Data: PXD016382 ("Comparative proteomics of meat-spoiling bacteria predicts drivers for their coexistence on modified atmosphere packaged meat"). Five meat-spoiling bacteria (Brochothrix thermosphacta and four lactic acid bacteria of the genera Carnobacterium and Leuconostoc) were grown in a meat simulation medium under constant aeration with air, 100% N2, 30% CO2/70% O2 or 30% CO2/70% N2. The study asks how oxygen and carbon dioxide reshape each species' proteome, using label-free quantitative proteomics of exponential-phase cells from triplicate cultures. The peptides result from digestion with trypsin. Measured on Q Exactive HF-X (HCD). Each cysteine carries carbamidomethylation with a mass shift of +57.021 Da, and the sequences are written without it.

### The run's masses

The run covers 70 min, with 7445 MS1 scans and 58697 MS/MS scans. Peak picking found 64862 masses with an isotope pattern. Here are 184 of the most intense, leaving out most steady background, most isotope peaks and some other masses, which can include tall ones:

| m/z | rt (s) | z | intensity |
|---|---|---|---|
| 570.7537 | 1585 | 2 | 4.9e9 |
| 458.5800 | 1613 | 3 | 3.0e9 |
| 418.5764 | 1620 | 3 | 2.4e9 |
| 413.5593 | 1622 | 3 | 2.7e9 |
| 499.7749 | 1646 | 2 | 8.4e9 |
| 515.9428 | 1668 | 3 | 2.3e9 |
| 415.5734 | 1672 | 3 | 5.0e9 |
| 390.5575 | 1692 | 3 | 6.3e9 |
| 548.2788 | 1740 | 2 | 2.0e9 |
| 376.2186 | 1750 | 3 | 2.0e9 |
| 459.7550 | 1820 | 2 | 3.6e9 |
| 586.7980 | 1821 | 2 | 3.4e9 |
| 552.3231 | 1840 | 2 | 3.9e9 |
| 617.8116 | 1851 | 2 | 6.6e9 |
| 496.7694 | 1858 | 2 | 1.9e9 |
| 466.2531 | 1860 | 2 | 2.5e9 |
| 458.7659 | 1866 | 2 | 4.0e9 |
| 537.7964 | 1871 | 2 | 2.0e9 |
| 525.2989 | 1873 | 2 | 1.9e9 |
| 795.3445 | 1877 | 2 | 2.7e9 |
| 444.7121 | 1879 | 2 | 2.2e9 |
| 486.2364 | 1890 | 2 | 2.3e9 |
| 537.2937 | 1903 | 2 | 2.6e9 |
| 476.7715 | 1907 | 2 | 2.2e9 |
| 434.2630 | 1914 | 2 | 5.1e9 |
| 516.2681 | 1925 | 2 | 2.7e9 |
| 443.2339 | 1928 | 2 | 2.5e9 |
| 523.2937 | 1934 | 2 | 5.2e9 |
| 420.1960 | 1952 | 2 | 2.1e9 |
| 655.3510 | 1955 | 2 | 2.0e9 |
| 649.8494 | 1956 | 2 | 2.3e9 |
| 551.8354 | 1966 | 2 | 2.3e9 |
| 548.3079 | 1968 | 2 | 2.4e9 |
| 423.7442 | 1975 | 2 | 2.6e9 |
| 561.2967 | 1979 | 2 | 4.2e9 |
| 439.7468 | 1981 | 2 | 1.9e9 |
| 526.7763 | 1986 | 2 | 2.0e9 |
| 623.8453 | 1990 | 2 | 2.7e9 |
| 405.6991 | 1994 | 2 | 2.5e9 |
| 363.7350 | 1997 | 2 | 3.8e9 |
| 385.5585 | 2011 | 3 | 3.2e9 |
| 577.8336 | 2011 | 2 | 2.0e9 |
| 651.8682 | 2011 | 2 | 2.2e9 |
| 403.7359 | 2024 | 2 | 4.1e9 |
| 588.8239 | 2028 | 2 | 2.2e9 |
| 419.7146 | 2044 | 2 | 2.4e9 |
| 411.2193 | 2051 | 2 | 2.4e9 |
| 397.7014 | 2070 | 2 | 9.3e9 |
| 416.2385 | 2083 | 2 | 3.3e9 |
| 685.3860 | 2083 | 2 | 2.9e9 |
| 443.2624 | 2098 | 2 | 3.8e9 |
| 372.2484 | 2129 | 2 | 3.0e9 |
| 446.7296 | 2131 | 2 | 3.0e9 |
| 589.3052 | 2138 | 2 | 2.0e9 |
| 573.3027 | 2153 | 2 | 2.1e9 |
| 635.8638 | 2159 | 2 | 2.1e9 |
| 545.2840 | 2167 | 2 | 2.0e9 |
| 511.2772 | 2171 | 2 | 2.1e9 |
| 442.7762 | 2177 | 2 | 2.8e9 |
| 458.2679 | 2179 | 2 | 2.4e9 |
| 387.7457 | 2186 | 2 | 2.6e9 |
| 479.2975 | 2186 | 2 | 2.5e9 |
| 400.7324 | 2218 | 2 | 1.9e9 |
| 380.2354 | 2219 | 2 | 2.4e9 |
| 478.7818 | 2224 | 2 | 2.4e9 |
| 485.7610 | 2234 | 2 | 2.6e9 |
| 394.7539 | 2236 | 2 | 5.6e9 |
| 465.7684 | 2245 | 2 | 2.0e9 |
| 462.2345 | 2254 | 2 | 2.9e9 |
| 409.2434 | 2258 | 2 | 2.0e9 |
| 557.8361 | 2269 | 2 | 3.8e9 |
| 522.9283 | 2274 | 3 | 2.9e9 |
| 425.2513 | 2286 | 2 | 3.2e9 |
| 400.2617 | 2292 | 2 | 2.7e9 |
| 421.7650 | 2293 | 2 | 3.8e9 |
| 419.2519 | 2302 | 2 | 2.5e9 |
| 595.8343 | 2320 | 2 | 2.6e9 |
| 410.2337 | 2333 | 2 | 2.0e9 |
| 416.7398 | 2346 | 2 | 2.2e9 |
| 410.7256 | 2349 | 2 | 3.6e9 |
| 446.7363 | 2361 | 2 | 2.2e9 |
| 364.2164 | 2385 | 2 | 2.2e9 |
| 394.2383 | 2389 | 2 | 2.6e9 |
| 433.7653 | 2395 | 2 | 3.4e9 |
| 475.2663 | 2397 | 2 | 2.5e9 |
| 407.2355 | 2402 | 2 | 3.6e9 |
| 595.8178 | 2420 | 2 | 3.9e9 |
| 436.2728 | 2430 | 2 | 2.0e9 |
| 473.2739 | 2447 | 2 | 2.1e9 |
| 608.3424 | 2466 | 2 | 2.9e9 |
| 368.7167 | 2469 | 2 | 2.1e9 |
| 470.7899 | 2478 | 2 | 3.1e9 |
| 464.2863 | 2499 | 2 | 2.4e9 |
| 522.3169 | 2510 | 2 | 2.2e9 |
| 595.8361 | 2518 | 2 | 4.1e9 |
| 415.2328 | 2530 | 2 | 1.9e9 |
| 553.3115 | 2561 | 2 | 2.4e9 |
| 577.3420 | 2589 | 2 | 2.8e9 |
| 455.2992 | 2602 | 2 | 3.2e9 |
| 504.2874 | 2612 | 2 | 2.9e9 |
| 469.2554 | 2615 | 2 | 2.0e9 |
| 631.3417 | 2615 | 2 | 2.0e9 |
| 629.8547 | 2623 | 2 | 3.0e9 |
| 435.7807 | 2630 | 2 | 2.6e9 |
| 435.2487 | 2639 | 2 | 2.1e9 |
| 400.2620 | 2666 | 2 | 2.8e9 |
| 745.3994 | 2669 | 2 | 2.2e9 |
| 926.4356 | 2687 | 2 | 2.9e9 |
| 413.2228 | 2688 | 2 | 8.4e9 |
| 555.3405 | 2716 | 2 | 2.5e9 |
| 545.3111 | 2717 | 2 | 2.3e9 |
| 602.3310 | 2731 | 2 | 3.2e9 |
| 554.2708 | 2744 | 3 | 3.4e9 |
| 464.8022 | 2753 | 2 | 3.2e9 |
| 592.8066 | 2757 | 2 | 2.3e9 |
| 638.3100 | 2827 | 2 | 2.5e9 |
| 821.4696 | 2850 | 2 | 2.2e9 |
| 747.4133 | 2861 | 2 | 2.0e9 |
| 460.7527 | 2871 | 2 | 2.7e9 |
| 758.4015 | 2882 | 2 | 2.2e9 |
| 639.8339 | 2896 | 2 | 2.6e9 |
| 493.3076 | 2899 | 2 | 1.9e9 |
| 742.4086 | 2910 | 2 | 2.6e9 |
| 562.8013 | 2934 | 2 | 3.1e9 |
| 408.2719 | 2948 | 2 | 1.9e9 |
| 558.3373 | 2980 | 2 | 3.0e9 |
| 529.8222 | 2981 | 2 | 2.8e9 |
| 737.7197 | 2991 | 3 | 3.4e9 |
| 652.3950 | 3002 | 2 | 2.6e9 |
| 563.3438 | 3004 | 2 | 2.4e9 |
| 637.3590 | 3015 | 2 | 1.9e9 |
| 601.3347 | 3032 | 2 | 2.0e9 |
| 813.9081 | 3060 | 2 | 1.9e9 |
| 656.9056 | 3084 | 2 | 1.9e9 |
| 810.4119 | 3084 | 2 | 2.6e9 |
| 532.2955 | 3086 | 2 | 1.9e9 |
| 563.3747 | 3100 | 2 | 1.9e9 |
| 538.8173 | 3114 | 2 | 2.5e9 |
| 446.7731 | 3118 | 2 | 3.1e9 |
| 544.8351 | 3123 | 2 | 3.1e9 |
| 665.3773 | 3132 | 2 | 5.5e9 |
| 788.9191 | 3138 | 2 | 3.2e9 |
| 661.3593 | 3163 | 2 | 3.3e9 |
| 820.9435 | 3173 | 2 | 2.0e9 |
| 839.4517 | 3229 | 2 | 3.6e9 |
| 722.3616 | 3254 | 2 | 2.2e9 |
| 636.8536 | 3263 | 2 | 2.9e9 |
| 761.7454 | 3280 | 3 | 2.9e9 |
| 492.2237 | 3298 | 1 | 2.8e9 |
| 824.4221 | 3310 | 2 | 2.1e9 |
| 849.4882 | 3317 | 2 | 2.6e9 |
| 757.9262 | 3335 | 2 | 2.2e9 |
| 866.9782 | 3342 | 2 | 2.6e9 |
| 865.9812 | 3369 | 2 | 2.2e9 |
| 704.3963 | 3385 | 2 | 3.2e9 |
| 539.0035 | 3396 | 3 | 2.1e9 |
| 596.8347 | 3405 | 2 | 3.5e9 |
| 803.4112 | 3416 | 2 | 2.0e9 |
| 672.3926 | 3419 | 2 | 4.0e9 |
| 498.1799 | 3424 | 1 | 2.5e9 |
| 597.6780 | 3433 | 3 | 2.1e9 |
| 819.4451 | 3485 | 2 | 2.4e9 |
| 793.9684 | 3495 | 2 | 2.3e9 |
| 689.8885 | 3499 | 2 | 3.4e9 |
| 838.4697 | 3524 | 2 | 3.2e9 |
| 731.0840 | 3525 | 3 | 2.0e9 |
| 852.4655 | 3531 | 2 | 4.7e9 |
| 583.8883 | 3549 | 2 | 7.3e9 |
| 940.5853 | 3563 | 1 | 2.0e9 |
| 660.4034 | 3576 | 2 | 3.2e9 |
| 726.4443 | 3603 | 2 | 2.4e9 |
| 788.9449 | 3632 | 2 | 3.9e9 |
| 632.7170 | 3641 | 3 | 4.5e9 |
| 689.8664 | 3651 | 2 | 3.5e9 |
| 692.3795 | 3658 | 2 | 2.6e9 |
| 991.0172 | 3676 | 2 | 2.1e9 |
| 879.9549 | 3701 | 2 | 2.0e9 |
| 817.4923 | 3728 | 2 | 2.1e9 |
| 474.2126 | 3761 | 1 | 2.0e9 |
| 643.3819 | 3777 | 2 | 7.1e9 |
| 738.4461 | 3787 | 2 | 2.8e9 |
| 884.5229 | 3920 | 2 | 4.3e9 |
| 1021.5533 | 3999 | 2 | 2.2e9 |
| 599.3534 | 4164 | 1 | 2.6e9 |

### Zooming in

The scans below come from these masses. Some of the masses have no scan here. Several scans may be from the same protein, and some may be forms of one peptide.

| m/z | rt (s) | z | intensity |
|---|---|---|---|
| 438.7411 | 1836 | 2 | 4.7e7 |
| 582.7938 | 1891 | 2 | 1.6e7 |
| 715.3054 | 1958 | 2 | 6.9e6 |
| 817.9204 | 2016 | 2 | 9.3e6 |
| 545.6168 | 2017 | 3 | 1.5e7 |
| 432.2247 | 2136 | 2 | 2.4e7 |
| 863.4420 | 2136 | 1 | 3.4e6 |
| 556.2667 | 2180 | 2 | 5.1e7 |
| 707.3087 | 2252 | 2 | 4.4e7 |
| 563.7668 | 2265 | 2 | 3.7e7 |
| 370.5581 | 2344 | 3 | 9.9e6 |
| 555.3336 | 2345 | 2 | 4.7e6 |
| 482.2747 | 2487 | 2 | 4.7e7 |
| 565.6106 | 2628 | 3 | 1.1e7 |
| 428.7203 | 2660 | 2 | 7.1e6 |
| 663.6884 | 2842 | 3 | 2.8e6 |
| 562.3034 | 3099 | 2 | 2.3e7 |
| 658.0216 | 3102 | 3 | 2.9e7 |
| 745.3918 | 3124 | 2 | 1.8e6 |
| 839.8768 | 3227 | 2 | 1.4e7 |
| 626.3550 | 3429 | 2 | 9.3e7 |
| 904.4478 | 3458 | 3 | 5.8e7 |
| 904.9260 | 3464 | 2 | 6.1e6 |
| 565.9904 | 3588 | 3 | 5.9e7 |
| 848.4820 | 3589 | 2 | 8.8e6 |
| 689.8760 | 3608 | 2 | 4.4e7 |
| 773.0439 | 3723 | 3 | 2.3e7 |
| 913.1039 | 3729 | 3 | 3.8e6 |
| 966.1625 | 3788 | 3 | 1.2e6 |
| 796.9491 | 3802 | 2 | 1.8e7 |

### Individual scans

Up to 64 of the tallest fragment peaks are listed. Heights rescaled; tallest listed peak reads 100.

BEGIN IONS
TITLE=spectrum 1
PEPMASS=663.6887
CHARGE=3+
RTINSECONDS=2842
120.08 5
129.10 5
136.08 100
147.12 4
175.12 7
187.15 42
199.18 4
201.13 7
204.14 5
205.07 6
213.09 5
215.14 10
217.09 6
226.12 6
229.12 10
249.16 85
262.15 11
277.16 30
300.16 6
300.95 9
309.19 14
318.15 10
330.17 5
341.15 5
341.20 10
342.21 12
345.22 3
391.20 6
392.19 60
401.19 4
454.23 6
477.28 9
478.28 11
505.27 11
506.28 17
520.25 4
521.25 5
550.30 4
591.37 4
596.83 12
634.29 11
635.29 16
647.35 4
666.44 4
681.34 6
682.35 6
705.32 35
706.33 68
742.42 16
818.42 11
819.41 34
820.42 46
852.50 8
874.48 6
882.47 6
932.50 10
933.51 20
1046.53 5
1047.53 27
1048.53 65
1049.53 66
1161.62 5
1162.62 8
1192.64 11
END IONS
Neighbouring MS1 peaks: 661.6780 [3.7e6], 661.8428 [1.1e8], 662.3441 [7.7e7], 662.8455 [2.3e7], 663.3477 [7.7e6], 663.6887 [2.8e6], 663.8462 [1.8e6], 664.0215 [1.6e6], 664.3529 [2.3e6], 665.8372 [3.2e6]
Marked peaks:
147.12,y1
204.14,y2
341.20,y3
666.44,y6
852.50,y8
1192.64,y11
596.83,y11(2+)
647.35,y12(2+)
215.14,b2
129.10,y1-H2O
401.19,b4-H2O
187.15,a2
136.08,Imm-Y
Proposed sequence: TIM[Oxidation]GLYTPDQGEVLIHGK at M+1
Match confidence: 80%
Protein: ABC transporter ATP-binding protein (BTBSAS_40018, A0A1D2K9G5), if the peptide is right

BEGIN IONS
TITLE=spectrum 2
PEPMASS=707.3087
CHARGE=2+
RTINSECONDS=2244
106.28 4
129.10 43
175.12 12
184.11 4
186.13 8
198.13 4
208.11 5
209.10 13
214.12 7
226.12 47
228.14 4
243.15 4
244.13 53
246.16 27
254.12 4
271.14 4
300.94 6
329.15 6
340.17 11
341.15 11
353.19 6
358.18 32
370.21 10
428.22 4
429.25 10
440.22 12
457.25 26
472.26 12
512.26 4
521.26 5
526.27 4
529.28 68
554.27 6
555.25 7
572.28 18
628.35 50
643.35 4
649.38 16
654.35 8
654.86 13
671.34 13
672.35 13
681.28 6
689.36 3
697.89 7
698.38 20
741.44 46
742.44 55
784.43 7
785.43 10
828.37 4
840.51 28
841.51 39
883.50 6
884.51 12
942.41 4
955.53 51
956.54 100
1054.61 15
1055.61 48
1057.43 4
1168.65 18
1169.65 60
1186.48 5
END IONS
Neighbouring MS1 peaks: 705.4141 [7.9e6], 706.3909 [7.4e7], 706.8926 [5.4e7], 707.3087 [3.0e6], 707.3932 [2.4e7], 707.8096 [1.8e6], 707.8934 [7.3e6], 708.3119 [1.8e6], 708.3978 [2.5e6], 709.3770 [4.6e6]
Marked peaks:
175.12,y1
521.26,y4
681.28,y5
341.15,y5(2+)
828.37,y6
942.41,y7
1057.43,y8
1186.48,y9
228.14,b2
Proposed sequence: LNEDNFCTMNR
Match confidence: 90%
Protein: Uncharacterized protein (CNY62_02905, A0A291BW23)
Probably co-isolated: DKNVDVIVGPEAR, charge 2, m/z 706.39; its peaks: b2 244.13, y2 246.16, b3 358.18, b4 457.25, y4 472.26, y5 529.28, b5 572.28, y6 628.35, b6 671.34, y7 741.44, b7 784.43, y8 840.51, b8 883.50, y9 955.53, y10 1054.61, y11 1168.65

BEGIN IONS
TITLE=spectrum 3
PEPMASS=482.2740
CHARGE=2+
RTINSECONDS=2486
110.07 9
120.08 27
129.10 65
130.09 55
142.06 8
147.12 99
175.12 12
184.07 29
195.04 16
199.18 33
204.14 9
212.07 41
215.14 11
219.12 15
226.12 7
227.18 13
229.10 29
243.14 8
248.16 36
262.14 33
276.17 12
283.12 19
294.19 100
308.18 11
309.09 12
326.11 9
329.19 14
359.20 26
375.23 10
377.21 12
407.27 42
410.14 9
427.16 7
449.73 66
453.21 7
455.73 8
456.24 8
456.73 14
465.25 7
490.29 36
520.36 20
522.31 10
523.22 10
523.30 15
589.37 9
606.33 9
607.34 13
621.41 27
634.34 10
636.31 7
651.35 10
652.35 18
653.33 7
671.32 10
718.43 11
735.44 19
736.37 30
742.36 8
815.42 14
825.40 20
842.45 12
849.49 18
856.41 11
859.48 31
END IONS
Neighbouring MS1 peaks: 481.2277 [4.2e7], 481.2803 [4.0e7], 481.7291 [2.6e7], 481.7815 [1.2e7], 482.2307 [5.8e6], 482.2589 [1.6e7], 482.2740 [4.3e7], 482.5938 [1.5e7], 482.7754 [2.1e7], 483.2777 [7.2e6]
Marked peaks:
147.12,y1
294.19,y2
407.27,y3
520.36,y4
621.41,y5
229.10,b2
129.10,y1-H2O
130.09,y1-NH3
276.17,y2-H2O
718.43,y6-NH3
212.07,b2-NH3
326.11,b3-NH3
427.16,b4-NH3
652.35,b6-H2O
653.33,b6-NH3
329.19,internal NTL
120.08,Imm-F
Proposed sequence: NNNTLIFK
Match confidence: 99%
Protein: Uncharacterized protein (CNY62_02905, A0A291BW23)

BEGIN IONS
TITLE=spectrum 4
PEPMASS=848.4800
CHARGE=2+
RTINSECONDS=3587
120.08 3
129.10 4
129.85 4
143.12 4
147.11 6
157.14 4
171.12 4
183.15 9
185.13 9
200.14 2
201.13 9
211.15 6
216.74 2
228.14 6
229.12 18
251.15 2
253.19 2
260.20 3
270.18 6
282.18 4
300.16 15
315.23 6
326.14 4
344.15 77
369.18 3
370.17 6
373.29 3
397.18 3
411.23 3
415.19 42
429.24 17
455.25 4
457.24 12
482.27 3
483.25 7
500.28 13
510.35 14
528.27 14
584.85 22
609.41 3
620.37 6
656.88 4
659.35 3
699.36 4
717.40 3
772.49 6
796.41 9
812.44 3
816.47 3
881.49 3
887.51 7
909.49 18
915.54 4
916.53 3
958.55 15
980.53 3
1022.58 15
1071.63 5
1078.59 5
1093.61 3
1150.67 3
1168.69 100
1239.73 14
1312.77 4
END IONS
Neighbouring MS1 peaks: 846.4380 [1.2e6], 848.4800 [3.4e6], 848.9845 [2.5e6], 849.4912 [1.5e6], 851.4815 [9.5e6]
Marked peaks:
147.11,y1
260.20,y2
373.29,y3
510.35,y4
609.41,y5
772.49,y6
887.51,y7
958.55,y8
1071.63,y9
1168.69,y10
584.85,y10(2+)
1239.73,y11
620.37,y11(2+)
229.12,b2
344.15,b3
457.24,b4
528.27,b5
129.10,y1-H2O
1150.67,y10-H2O
326.14,b3-H2O
201.13,a2
429.24,a4
500.28,a5
157.14,internal LA-CO
183.15,internal PI-CO
185.13,internal LA
211.15,internal PI
251.15,internal HL
282.18,internal LAP
300.16,internal DLA
415.19,internal DDLA
659.35,internal PIADYV
Proposed sequence: LDDLAPIADYVHLIK
Match confidence: 99%
Protein: ABC transporter ATP-binding protein (BTBSAS_40018, A0A1D2K9G5)

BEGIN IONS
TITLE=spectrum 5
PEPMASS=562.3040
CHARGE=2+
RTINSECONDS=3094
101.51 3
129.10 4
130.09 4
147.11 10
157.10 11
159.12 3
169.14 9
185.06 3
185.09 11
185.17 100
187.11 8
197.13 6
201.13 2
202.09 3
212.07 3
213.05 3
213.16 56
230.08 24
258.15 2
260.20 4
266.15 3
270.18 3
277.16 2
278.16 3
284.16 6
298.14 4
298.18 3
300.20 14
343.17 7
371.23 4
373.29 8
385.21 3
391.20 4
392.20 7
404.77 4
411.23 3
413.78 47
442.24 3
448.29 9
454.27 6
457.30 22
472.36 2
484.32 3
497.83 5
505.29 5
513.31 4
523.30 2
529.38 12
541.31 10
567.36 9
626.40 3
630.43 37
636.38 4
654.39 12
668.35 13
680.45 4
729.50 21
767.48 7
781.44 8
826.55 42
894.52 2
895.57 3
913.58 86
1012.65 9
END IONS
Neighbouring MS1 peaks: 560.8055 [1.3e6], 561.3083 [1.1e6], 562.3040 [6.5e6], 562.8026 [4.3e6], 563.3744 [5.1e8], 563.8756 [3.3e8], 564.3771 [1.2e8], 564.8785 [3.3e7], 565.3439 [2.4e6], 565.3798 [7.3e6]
Marked peaks:
147.11,y1
278.16,y2
392.20,y3
505.29,y4
668.35,y5
781.44,y6
894.52,y7
230.08,b2
343.17,b3
129.10,y1-H2O
130.09,y1-NH3
212.07,b2-H2O
213.05,b2-NH3
202.09,a2
Proposed sequence: DNLLYINMK
Match confidence: 90%
Protein: Uncharacterized protein (CNY62_02905, A0A291BW23)

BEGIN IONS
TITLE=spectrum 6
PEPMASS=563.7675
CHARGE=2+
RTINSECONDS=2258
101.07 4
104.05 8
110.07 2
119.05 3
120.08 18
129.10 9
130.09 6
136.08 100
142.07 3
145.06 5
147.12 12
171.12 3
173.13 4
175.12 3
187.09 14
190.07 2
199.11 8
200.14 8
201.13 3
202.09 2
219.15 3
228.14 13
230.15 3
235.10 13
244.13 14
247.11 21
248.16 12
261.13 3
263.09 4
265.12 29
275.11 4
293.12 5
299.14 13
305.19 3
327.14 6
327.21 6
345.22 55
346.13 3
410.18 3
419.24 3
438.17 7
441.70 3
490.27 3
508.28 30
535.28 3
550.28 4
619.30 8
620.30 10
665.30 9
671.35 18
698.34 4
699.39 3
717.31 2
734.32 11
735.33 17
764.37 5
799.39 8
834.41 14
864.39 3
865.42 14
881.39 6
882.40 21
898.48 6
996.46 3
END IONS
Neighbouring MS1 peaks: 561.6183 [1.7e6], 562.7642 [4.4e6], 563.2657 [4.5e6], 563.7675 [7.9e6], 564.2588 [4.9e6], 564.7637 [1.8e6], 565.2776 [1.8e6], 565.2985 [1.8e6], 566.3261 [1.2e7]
Marked peaks:
147.12,y1
248.16,y2
345.22,y3
508.28,y4
671.35,y5
834.41,y6
293.12,b2
129.10,y1-H2O
130.09,y1-NH3
230.15,y2-H2O
327.21,y3-H2O
490.27,y4-H2O
275.11,b2-H2O
438.17,b3-H2O
265.12,a2
171.12,internal PT-CO
199.11,internal PT
261.13,internal YP
299.14,internal YY-CO
327.14,internal YY
136.08,Imm-Y
Proposed sequence: EYYYYPTK
Match confidence: 99%
Protein: Uncharacterized protein (CNY62_02905, A0A291BW23)

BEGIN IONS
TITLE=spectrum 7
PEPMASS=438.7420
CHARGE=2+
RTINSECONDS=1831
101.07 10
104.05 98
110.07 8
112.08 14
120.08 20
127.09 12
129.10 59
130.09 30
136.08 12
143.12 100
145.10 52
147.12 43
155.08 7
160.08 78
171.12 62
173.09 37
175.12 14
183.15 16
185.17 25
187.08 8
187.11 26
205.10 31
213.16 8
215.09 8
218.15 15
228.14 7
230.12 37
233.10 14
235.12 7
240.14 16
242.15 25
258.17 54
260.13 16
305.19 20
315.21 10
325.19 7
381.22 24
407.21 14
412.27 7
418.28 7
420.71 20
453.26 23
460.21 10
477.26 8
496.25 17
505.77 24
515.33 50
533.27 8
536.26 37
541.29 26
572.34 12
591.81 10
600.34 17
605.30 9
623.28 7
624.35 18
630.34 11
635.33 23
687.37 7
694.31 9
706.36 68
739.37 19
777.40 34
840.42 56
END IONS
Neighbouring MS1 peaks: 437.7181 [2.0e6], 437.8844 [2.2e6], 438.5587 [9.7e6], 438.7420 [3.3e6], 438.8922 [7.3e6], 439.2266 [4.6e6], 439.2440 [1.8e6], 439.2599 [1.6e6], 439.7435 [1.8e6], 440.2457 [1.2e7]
Marked peaks:
175.12,y1
407.21,y3
536.26,y4
635.33,y5
706.36,y6
777.40,y7
171.12,b2
242.15,b3
143.12,a2
104.05,Imm-M
Proposed sequence: VAAVEMTR
Match confidence: 99%
Protein: Uncharacterized protein (CNY62_10190, A0A1D2LFL9)
Probably co-isolated: MTAGITDKDYAK, charge 3, m/z 438.56; its peaks: y1 147.12, y2 218.15, b2 233.10, y3 381.22, y4 496.25, y5 624.35, y6 739.37, y7 840.42

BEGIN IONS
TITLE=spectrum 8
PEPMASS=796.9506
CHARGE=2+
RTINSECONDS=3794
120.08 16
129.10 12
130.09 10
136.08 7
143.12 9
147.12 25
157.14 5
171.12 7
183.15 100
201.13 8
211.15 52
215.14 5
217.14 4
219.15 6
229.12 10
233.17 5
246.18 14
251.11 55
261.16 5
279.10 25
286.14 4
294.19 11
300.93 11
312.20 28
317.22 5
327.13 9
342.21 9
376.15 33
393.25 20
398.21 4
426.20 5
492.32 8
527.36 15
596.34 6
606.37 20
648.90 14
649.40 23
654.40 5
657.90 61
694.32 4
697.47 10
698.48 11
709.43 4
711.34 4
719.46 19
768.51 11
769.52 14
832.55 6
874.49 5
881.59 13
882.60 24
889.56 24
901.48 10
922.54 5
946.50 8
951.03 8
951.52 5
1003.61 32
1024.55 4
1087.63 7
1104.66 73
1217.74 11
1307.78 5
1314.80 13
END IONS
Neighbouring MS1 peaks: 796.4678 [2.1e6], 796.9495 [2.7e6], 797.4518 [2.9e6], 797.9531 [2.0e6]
Marked peaks:
147.12,y1
246.18,y2
393.25,y3
492.32,y4
606.37,y5
719.46,y6
889.56,y8
1003.61,y9
1104.66,y10
1217.74,y11
1314.80,y12
657.90,y12(2+)
279.10,b2
376.15,b3
129.10,y1-H2O
130.09,y1-NH3
1087.63,y10-NH3
648.90,y12-H2O(2+)
251.11,a2
183.15,internal PI-CO
211.15,internal PI
215.14,internal IT
294.19,internal PIT-H2O
312.20,internal PIT
120.08,Imm-F
136.08,Imm-Y
Proposed sequence: DYPITNGLINVFVK
Match confidence: 99%
Protein: Uncharacterized protein (CNY62_02905, A0A291BW23)
Probably co-isolated: GIDPDNVLAGLPIGIK, charge 2, m/z 796.47; its peaks: b2 171.12, b3 286.14, y3 317.22, y5 527.36, y7 697.47, b7 711.34, y8 768.51, y9 881.59

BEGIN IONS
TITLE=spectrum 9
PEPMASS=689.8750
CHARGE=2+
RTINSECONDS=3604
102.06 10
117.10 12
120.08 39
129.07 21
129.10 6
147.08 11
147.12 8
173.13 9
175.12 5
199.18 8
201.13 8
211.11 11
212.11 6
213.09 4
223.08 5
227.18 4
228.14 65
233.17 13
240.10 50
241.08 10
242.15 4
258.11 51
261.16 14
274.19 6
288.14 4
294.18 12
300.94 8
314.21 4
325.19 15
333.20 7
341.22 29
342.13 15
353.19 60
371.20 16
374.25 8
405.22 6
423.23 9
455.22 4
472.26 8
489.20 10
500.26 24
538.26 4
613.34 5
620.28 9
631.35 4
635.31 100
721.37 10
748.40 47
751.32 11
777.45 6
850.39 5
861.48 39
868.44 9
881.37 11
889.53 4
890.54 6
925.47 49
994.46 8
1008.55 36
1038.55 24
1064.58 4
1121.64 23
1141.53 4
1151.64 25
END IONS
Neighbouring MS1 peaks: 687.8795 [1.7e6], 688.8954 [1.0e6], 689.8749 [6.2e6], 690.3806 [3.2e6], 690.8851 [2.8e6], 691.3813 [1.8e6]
Marked peaks:
147.12,y1
294.18,y2
423.23,y3
538.26,y4
635.31,y5
748.40,y6
861.48,y7
1008.55,y8
1121.64,y9
258.11,b2
371.20,b3
631.35,b5
129.10,y1-H2O
405.22,y3-H2O
240.10,b2-H2O
241.08,b2-NH3
353.19,b3-H2O
500.26,b4-H2O
613.34,b5-H2O
102.06,a1
199.18,internal LL-CO
213.09,internal PD
227.18,internal LL
233.17,internal LF-CO
242.15,internal QL
261.16,internal LF
342.13,internal PDE
374.25,internal LFL
489.20,internal PDEF
120.08,Imm-F
Proposed sequence: EQLFLLPDEFK
Match confidence: 99%
Protein: ABC transporter ATP-binding protein (BTBSAS_40018, A0A1D2K9G5)

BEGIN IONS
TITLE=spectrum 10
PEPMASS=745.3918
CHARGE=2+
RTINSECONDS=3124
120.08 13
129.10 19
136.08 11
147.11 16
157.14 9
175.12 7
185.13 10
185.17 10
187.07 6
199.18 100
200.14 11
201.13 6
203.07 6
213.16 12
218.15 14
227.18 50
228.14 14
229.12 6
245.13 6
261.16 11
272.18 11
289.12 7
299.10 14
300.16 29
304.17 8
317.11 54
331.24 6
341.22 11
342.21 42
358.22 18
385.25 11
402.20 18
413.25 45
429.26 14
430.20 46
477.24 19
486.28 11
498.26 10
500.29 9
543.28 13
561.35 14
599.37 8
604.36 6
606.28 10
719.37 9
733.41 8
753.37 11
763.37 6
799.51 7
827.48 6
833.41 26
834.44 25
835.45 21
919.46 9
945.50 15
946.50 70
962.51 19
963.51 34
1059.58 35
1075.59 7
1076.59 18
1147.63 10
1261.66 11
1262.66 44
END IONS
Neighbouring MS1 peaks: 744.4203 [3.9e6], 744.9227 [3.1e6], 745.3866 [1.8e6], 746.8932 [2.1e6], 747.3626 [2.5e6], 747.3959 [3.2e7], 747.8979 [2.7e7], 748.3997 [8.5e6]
Marked peaks:
147.11,y1
261.16,y2
477.24,y4
606.28,y5
719.37,y6
833.41,y7
946.50,y8
1059.58,y9
203.07,b2
317.11,b3
430.20,b4
543.28,b5
129.10,y1-H2O
299.10,b3-H2O
289.12,a3
402.20,a4
341.22,internal NLI
Proposed sequence: DSNLIINLESENK at M+1
Match confidence: 99%
Protein: Uncharacterized protein (CNY62_02905, A0A291BW23)

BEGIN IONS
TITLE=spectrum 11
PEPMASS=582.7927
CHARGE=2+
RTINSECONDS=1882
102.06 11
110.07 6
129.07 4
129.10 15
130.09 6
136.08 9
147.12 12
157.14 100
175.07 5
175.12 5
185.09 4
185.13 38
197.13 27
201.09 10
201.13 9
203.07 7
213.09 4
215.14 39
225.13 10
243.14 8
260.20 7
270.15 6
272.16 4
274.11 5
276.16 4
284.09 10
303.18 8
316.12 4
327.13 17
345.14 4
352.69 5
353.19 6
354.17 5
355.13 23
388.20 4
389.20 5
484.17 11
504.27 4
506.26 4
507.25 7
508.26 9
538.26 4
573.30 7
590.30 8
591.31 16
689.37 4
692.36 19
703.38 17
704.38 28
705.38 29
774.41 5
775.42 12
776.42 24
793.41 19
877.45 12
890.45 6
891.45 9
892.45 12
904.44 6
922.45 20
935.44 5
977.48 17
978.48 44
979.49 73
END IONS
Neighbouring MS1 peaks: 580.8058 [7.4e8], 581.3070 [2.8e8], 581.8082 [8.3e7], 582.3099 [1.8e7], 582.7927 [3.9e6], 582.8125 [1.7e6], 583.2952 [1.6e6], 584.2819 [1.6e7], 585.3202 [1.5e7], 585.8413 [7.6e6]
Marked peaks:
147.12,y1
260.20,y2
504.27,y4
591.31,y5
692.36,y6
793.41,y7
922.45,y8
243.14,b2
129.10,y1-H2O
130.09,y1-NH3
573.30,y5-H2O
388.20,y7-H2O(2+)
904.44,y8-H2O
225.13,b2-H2O
354.17,b3-H2O
102.06,a1
215.14,a2
Proposed sequence: EIETTSDEIK
Match confidence: 99%
Protein: Uncharacterized protein (CNY62_10190, A0A1D2LFL9)

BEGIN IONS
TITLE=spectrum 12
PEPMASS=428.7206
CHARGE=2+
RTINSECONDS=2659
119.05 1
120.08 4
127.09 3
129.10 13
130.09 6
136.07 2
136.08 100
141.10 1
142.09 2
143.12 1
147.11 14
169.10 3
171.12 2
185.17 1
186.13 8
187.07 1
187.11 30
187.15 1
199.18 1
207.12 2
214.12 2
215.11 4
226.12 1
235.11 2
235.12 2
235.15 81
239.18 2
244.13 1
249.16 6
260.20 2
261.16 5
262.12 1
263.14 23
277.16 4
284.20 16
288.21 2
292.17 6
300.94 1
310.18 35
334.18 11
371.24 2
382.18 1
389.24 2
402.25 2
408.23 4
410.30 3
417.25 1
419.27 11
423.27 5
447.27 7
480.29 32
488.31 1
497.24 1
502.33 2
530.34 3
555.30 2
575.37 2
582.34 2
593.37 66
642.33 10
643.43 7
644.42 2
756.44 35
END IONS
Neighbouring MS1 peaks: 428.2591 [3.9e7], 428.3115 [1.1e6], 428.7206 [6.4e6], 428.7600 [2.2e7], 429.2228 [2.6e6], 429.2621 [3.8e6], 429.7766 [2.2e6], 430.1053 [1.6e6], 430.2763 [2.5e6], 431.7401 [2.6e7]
Marked peaks:
147.11,y1
261.16,y2
408.23,y3
555.30,y4
642.33,y5
215.11,b2
129.10,y1-H2O
130.09,y1-NH3
244.13,y2-NH3
187.11,a2
120.08,Imm-F
Proposed sequence: DVSFFNK
Match confidence: 90%
Protein: Uncharacterized protein (CNY62_02905, A0A291BW23)

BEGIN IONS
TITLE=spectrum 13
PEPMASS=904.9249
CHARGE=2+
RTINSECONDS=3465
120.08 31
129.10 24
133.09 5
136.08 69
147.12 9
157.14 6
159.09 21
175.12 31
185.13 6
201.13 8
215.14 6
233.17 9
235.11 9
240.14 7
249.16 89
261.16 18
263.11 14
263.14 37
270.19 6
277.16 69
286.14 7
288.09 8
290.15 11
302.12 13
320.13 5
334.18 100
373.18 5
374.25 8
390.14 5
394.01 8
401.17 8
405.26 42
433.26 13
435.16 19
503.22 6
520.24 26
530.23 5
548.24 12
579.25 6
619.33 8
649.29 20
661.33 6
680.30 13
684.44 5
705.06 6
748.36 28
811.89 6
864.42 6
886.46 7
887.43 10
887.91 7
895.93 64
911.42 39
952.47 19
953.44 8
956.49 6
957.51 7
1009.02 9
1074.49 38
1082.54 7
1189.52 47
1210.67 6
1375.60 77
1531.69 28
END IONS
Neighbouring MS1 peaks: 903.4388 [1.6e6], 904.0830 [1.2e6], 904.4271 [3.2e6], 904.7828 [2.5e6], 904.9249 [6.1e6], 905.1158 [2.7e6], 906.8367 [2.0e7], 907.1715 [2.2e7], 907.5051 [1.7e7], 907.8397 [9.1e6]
Marked peaks:
175.12,y1
290.15,y2
520.24,y4
649.29,y5
748.36,y6
911.42,y7
1074.49,y8
1189.52,y9
1375.60,y10
1531.69,y12
277.16,b2
334.18,b3
619.33,b5
503.22,y4-NH3
249.16,a2
263.14,internal YV
270.19,internal LGV
302.12,internal WD
136.08,Imm-Y
159.09,Imm-W
Proposed sequence: YLGVWDYYVETEDR at M+1
Match confidence: 99%
Protein: Uncharacterized protein (CNY62_02905, A0A291BW23)

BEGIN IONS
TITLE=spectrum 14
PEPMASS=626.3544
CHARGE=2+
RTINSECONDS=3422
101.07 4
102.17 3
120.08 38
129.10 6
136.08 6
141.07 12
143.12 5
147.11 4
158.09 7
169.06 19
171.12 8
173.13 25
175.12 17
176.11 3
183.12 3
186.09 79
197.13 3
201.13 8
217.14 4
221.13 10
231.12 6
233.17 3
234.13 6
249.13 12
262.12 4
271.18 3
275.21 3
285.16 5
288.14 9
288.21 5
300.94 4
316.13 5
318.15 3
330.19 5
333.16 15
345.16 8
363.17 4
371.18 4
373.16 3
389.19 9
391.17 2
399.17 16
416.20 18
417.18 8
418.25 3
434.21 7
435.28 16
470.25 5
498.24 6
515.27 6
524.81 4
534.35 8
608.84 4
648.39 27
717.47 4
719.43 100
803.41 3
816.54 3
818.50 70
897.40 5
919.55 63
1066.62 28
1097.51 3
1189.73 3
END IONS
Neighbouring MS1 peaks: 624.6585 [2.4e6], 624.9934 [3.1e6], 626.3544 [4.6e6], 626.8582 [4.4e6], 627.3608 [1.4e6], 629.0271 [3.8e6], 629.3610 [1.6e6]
Marked peaks:
175.12,y1
288.21,y2
435.28,y3
534.35,y4
648.39,y5
719.43,y6
818.50,y7
919.55,y8
1066.62,y9
186.09,b2
333.16,b3
434.21,b4
271.18,y2-NH3
418.25,y3-NH3
524.81,y9-H2O(2+)
169.06,b2-NH3
316.13,b3-NH3
416.20,b4-H2O
417.18,b4-NH3
515.27,b5-H2O
158.09,a2
143.12,internal VA-CO
171.12,internal VA
173.13,internal TV-CO
183.12,internal TV-H2O
201.13,internal TV
221.13,internal FT-CO
231.12,internal FT-H2O
234.13,internal NF-CO
249.13,internal FT
262.12,internal NF
285.16,internal VAN
345.16,internal NFT-H2O
363.17,internal NFT
120.08,Imm-F
Proposed sequence: ANFTVANVFLR
Match confidence: 99%
Protein: Uncharacterized protein (CNY62_02905, A0A291BW23)

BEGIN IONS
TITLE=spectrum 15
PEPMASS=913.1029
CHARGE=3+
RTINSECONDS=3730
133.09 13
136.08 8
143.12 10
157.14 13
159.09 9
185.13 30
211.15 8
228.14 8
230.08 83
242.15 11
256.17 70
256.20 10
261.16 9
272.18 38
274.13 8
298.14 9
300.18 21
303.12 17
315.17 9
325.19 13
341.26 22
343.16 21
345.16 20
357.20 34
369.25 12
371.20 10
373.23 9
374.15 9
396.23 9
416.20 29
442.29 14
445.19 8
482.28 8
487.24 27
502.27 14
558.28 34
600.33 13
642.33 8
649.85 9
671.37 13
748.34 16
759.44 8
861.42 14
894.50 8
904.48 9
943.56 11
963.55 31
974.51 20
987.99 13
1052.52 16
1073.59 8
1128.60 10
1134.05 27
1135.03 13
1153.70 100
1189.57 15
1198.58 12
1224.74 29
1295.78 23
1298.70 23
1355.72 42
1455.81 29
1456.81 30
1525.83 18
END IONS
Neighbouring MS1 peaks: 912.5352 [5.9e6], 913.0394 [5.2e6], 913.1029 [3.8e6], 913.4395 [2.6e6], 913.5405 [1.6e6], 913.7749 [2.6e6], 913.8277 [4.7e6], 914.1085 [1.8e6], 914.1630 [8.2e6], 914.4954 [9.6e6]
Marked peaks:
261.16,y2
642.33,y5
987.99,y16(2+)
1052.52,y17(2+)
1134.05,y18(2+)
230.08,b2
343.16,b3
1189.57,y19-NH3(2+)
315.17,a3
136.08,Imm-Y
Proposed sequence: DNIQYETSFYYTIDKDVSFFNK
Match confidence: 90%
Protein: Uncharacterized protein (CNY62_02905, A0A291BW23)
Probably co-isolated: WIGIGPQVLIMDEPTR, charge 2, m/z 913.00; its peaks: b2 300.18, b3 357.20, y3 373.23, y4 502.27, y6 748.34, y7 861.42, y8 974.51, y9 1073.59, y11 1298.70, y12 1355.72, y14 1525.83

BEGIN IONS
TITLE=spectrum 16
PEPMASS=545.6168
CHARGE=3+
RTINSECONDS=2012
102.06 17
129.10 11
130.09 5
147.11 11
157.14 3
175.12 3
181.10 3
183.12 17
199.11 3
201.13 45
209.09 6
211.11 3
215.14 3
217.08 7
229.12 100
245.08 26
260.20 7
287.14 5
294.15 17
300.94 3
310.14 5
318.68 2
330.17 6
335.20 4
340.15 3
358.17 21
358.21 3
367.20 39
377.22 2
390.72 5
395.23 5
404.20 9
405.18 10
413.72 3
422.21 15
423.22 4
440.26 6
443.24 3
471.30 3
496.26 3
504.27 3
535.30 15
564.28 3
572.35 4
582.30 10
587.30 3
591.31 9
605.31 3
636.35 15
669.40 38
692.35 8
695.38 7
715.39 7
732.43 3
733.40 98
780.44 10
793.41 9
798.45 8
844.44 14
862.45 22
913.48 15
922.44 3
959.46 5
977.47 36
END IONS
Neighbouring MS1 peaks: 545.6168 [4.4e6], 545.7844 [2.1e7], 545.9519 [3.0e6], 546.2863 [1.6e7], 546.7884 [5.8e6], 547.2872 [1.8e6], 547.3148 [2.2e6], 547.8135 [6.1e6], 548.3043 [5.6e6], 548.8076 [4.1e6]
Relative to scan 11, this peptide measures about 470.26 Da heavier. Shared peaks include scan 11's y1, y2, y4, y5, y6, y7 and y8.
Marked peaks:
147.11,y1
260.20,y2
504.27,y4
591.31,y5
692.35,y6
793.41,y7
922.44,y8
229.12,b2
129.10,y1-H2O
130.09,y1-NH3
211.11,b2-H2O
582.30,b5-H2O
695.38,b6-H2O
102.06,a1
201.13,a2
Proposed sequence: EVNKEIETTSDEIK
Match confidence: 99%
Protein: Uncharacterized protein (CNY62_10190, A0A1D2LFL9)
Probably co-isolated: IDEPTLQM[Oxidation]K, charge 2, m/z 545.78; its peaks: y2 294.15, b3 358.17, y3 422.21, y4 535.30, y5 636.35, y6 733.40, y7 862.45, y8 977.47

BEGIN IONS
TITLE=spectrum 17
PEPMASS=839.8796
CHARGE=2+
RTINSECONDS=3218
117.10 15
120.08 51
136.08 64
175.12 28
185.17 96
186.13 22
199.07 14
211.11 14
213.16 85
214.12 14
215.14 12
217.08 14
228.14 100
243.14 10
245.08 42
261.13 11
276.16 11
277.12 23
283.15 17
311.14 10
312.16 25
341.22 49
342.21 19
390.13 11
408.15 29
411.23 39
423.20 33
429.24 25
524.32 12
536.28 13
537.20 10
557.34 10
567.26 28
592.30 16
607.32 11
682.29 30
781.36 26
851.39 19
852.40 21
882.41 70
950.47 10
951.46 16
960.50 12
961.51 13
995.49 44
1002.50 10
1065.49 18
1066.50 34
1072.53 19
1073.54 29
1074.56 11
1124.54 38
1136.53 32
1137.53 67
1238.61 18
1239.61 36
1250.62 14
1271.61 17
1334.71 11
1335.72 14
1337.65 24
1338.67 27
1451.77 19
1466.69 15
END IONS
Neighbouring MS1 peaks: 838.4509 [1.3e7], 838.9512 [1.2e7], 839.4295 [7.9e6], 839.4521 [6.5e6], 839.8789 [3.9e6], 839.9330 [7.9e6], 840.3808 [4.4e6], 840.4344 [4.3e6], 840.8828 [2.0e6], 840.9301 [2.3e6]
Marked peaks:
175.12,y1
567.26,y4
682.29,y5
781.36,y6
882.41,y7
995.49,y8
1124.54,y9
1271.61,y10
245.08,b2
408.15,b3
390.13,b3-H2O
537.20,b4-H2O
217.08,a2
120.08,Imm-F
136.08,Imm-Y
Proposed sequence: EDYFELTVDNYDR
Match confidence: 99%
Protein: Uncharacterized protein (CNY62_02905, A0A291BW23)
Probably co-isolated: LVESIADVDEAIM[Oxidation]EK, charge 2, m/z 839.42; its peaks: b2 213.16, y2 276.16, b3 342.21, y3 423.20, b4 429.24, y4 536.28, y5 607.32, y7 851.39, y8 950.47, y9 1065.49, y10 1136.53

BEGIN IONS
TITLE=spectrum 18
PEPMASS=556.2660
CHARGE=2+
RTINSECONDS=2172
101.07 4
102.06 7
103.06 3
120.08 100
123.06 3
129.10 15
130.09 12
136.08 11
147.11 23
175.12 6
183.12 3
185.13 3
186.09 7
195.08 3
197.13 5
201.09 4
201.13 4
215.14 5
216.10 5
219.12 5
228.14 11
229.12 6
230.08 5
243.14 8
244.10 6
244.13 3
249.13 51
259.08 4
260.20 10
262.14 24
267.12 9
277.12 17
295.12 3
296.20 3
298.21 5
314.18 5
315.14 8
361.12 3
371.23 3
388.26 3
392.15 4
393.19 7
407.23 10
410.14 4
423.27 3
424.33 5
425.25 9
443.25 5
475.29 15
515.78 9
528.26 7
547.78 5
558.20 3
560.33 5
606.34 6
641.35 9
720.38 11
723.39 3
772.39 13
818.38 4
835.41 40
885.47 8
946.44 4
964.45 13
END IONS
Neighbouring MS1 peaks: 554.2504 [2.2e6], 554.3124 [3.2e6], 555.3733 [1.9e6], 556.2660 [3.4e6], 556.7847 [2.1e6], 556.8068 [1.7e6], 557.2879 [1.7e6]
Marked peaks:
147.11,y1
260.20,y2
388.26,y3
475.29,y4
606.34,y5
720.38,y6
835.41,y7
964.45,y8
277.12,b2
392.15,b3
129.10,y1-H2O
130.09,y1-NH3
371.23,y3-NH3
818.38,y7-NH3
946.44,y8-H2O
249.13,a2
216.10,internal SQ
230.08,internal DN
361.12,internal DNM
101.07,Imm-Q
102.06,Imm-E
120.08,Imm-F
Proposed sequence: FEDNMSQIK
Match confidence: 99%
Protein: Uncharacterized protein (CNY62_02905, A0A291BW23)
Probably co-isolated: GAVLMITHDR, charge 2, m/z 556.81; its peaks: y1 175.12, b3 228.14, y4 528.26, y5 641.35, y6 772.39, y7 885.47

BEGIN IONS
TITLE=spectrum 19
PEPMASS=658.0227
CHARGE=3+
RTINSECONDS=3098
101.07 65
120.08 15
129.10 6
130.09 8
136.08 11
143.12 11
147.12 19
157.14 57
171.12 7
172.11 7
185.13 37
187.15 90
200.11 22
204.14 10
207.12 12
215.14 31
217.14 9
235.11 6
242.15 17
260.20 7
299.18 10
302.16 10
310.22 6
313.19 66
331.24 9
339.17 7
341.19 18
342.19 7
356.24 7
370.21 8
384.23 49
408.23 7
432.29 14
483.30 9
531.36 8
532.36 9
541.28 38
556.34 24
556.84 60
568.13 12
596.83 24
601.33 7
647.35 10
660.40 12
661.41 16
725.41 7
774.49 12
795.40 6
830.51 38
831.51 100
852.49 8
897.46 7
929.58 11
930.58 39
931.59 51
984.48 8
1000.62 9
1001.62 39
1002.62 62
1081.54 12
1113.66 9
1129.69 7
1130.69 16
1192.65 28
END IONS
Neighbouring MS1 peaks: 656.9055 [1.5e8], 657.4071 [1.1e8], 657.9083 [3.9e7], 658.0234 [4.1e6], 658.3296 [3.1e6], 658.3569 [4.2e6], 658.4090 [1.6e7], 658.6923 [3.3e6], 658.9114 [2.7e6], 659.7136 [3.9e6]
Marked peaks:
147.12,y1
204.14,y2
1192.65,y11
596.83,y11(2+)
647.35,y12(2+)
215.14,b2
129.10,y1-H2O
130.09,y1-NH3
187.15,a2
101.07,Imm-Q
136.08,Imm-Y
Proposed sequence: TIMGLYTPDQGEVLIHGK
Match confidence: 90%
Protein: ABC transporter ATP-binding protein (BTBSAS_40018, A0A1D2K9G5)
Probably co-isolated: ALQAVGLEVTAIK, charge 2, m/z 656.90; its peaks: b2 185.13, y2 260.20, b3 313.19, y3 331.24, b4 384.23, y4 432.29, b5 483.30, y5 531.36, y6 660.40, y8 830.51, y9 929.58, y10 1000.62

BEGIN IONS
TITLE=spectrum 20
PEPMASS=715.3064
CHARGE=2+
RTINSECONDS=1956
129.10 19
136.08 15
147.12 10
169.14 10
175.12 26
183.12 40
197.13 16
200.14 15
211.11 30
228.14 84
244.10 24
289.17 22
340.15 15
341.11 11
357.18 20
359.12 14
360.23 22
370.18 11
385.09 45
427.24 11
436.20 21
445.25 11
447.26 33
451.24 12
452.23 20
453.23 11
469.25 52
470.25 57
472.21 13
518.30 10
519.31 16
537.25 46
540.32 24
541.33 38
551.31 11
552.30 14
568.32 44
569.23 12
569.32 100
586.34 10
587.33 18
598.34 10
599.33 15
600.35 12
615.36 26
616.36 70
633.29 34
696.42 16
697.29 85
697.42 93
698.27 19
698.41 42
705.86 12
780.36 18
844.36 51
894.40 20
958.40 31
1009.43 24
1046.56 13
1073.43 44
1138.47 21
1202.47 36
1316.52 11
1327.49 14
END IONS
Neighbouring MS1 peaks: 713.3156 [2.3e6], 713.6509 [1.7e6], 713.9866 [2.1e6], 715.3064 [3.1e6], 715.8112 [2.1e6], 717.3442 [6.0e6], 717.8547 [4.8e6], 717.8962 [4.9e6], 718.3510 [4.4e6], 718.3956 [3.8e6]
Against scan 2, the neutral mass is about 16.00 Da heavier. The peaks in common include scan 2's b2 and y1. Shifted by that mass: scan 2's y4 to 537.25, y5 to 697.29, y6 to 844.36, y7 to 958.40, y8 to 1073.43.
Marked peaks:
175.12,y1
289.17,y2
436.20,y3
537.25,y4
697.29,y5
844.36,y6
958.40,y7
1073.43,y8
1202.47,y9
1316.52,y10
228.14,b2
357.18,b3
472.21,b4
633.29,y5-CH4SO
780.36,y6-CH4SO
894.40,y7-CH4SO
1009.43,y8-CH4SO
1138.47,y9-CH4SO
211.11,b2-NH3
340.15,b3-NH3
569.23,b5-NH3
200.14,a2
341.11,internal NED-H2O
359.12,internal NED
Proposed sequence: LNEDNFCTM[Oxidation]NR
Match confidence: 99%
Protein: Uncharacterized protein (CNY62_02905, A0A291BW23)

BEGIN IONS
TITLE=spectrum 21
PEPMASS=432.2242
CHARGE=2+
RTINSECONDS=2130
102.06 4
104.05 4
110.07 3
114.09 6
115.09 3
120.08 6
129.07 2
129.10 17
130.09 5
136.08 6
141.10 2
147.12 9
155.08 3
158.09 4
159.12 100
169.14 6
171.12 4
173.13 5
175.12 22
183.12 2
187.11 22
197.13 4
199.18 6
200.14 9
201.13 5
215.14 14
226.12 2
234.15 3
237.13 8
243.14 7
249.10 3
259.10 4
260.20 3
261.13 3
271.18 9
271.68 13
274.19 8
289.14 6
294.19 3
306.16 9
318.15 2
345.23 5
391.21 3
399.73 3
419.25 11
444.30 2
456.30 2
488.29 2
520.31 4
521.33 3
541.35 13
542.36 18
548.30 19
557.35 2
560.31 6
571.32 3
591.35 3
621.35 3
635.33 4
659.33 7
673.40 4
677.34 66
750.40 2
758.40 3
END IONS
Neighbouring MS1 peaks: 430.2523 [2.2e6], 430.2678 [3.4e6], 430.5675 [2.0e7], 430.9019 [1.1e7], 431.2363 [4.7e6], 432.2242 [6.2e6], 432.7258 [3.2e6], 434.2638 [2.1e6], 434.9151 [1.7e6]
Marked peaks:
175.12,y1
306.16,y2
419.25,y3
548.30,y4
677.34,y5
187.11,b2
158.09,y1-NH3
289.14,y2-NH3
659.33,y5-H2O
758.40,y6-H2O
159.12,a2
215.14,internal EI-CO
243.14,internal EI
259.10,internal EE
102.06,Imm-E
104.05,Imm-M
Proposed sequence: SVEEIMR
Match confidence: 90%
Protein: Uncharacterized protein (CNY62_10190, A0A1D2LFL9)

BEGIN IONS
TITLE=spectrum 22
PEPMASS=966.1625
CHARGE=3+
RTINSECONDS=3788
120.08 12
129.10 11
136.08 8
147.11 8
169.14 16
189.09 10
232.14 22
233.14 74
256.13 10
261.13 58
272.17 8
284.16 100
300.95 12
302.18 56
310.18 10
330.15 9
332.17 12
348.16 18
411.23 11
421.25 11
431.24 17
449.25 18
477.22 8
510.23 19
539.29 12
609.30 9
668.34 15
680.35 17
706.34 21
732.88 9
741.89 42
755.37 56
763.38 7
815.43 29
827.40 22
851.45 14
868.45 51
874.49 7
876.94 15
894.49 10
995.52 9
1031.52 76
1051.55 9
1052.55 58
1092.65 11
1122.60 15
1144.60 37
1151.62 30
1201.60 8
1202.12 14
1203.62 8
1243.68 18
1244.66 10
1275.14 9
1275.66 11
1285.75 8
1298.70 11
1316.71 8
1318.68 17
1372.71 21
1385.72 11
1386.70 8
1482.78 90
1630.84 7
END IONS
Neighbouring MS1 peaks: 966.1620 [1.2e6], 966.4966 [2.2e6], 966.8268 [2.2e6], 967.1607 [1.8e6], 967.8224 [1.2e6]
Marked peaks:
147.11,y1
310.18,y2
411.23,y3
539.29,y4
668.34,y5
755.37,y6
868.45,y7
1031.52,y8
1144.60,y9
1243.68,y10
1372.71,y11
1201.60,y20(2+)
1275.14,y21(2+)
1318.68,y22(2+)
261.13,b2
348.16,b3
706.34,b12(2+)
827.40,b14(2+)
876.94,b15(2+)
129.10,y1-H2O
284.16,b3-CH4SO
330.15,b3-H2O
431.24,b4-CH4SO
477.22,b4-H2O
233.14,a2
120.08,Imm-F
136.08,Imm-Y
Proposed sequence: M[Oxidation]LSFSTNEIDKEIEVLYLSEQTYK
Match confidence: 99%
Protein: Uncharacterized protein (CNY62_02905, A0A291BW23)
Probably co-isolated: STIFPSFVGTTIAVYDGR, charge 2, m/z 966.01; its peaks: b2 189.09, y2 232.14, b3 302.18, b4 449.25, y4 510.23, y5 609.30, y6 680.35, y10 1052.55, y11 1151.62, y12 1298.70, y13 1385.72, y14 1482.78

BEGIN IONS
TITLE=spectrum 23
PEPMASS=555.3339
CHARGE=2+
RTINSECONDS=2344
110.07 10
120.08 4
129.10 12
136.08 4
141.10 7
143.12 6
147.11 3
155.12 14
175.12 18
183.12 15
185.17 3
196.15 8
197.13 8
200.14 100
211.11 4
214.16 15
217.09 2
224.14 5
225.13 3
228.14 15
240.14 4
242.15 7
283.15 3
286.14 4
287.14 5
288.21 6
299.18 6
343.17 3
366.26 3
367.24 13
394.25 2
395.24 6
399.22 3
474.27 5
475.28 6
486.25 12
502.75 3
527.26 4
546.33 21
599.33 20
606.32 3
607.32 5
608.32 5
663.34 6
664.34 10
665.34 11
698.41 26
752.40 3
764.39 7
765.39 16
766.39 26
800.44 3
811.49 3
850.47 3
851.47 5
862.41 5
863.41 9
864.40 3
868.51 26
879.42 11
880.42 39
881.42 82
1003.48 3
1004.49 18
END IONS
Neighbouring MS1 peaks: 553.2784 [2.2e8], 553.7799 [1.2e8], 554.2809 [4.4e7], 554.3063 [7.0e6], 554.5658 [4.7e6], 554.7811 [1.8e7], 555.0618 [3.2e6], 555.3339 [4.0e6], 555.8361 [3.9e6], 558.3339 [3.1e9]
Marked peaks:
175.12,y1
399.22,y3
486.25,y4
599.33,y5
698.41,y6
811.49,y7
868.51,y8
242.15,b2
299.18,b3
224.14,b2-H2O
225.13,b2-NH3
394.25,b4-H2O
395.24,b4-NH3
214.16,a2
546.33,p-H2O(2+)
110.07,Imm-H
Proposed sequence: QLGIVLSSHR
Match confidence: 99%
Protein: ABC transporter ATP-binding protein (BTBSAS_40018, A0A1D2K9G5)

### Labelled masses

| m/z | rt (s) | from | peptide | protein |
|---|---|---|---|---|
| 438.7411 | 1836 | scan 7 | VAAVEMTR | Uncharacterized protein (A0A1D2LFL9) |
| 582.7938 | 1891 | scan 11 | EIETTSDEIK | Uncharacterized protein (A0A1D2LFL9) |
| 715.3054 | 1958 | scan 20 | LNEDNFCTM[Oxidation]NR | Uncharacterized protein (A0A291BW23) |
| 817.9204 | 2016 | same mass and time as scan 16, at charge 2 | EVNKEIETTSDEIK | Uncharacterized protein (A0A1D2LFL9) |
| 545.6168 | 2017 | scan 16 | EVNKEIETTSDEIK | Uncharacterized protein (A0A1D2LFL9) |
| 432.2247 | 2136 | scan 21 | SVEEIMR | Uncharacterized protein (A0A1D2LFL9) |
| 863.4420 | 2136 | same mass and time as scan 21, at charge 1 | SVEEIMR | Uncharacterized protein (A0A1D2LFL9) |
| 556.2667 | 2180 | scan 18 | FEDNMSQIK | Uncharacterized protein (A0A291BW23) |
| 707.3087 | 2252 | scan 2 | LNEDNFCTMNR | Uncharacterized protein (A0A291BW23) |
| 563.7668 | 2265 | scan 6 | EYYYYPTK | Uncharacterized protein (A0A291BW23) |
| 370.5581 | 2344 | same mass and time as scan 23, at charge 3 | QLGIVLSSHR | ABC transporter ATP-binding protein (A0A1D2K9G5) |
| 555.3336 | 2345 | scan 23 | QLGIVLSSHR | ABC transporter ATP-binding protein (A0A1D2K9G5) |
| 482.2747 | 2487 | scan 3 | NNNTLIFK | Uncharacterized protein (A0A291BW23) |
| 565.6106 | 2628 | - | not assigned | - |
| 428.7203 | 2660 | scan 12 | DVSFFNK | Uncharacterized protein (A0A291BW23) |
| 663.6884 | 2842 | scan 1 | TIM[Oxidation]GLYTPDQGEVLIHGK at M+1 (uncertain) | ABC transporter ATP-binding protein (A0A1D2K9G5), if the peptide is right |
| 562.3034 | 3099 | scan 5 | DNLLYINMK | Uncharacterized protein (A0A291BW23) |
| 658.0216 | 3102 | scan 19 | TIMGLYTPDQGEVLIHGK | ABC transporter ATP-binding protein (A0A1D2K9G5) |
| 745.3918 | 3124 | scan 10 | DSNLIINLESENK at M+1 | Uncharacterized protein (A0A291BW23) |
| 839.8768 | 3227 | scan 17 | EDYFELTVDNYDR | Uncharacterized protein (A0A291BW23) |
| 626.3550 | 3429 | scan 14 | ANFTVANVFLR | Uncharacterized protein (A0A291BW23) |
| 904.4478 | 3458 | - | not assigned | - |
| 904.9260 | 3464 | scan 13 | YLGVWDYYVETEDR at M+1 | Uncharacterized protein (A0A291BW23) |
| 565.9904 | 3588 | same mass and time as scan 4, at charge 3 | LDDLAPIADYVHLIK | ABC transporter ATP-binding protein (A0A1D2K9G5) |
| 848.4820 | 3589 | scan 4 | LDDLAPIADYVHLIK | ABC transporter ATP-binding protein (A0A1D2K9G5) |
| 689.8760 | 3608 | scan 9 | EQLFLLPDEFK | ABC transporter ATP-binding protein (A0A1D2K9G5) |
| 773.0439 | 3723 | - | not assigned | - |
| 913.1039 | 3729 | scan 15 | DNIQYETSFYYTIDKDVSFFNK | Uncharacterized protein (A0A291BW23) |
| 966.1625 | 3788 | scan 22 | M[Oxidation]LSFSTNEIDKEIEVLYLSEQTYK | Uncharacterized protein (A0A291BW23) |
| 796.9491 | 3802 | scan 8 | DYPITNGLINVFVK | Uncharacterized protein (A0A291BW23) |

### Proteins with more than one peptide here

- Scans 2, 3, 5, 6, 8, 10, 12, 13, 14, 15, 17, 18, 20 and 22: 13 peptides of Uncharacterized protein (CNY62_02905, A0A291BW23). These scans cover residues 88-101, 138-146, 250-262, 278-293, 340-361, 372-380, 385-395, 404-441, 462-472 and 499-511 of its 1141 residues.
- Scans 4, 9, 19 and 23: 4 peptides of ABC transporter ATP-binding protein (BTBSAS_40018, A0A1D2K9G5). These scans cover residues 45-62, 72-82 and 176-200 of its 290 residues. Scan 1 may belong here too.
- Scans 7, 11, 16 and 21: 4 peptides of Uncharacterized protein (CNY62_10190, A0A1D2LFL9). These scans cover residues 88-101, 318-325 and 347-353 of its 356 residues.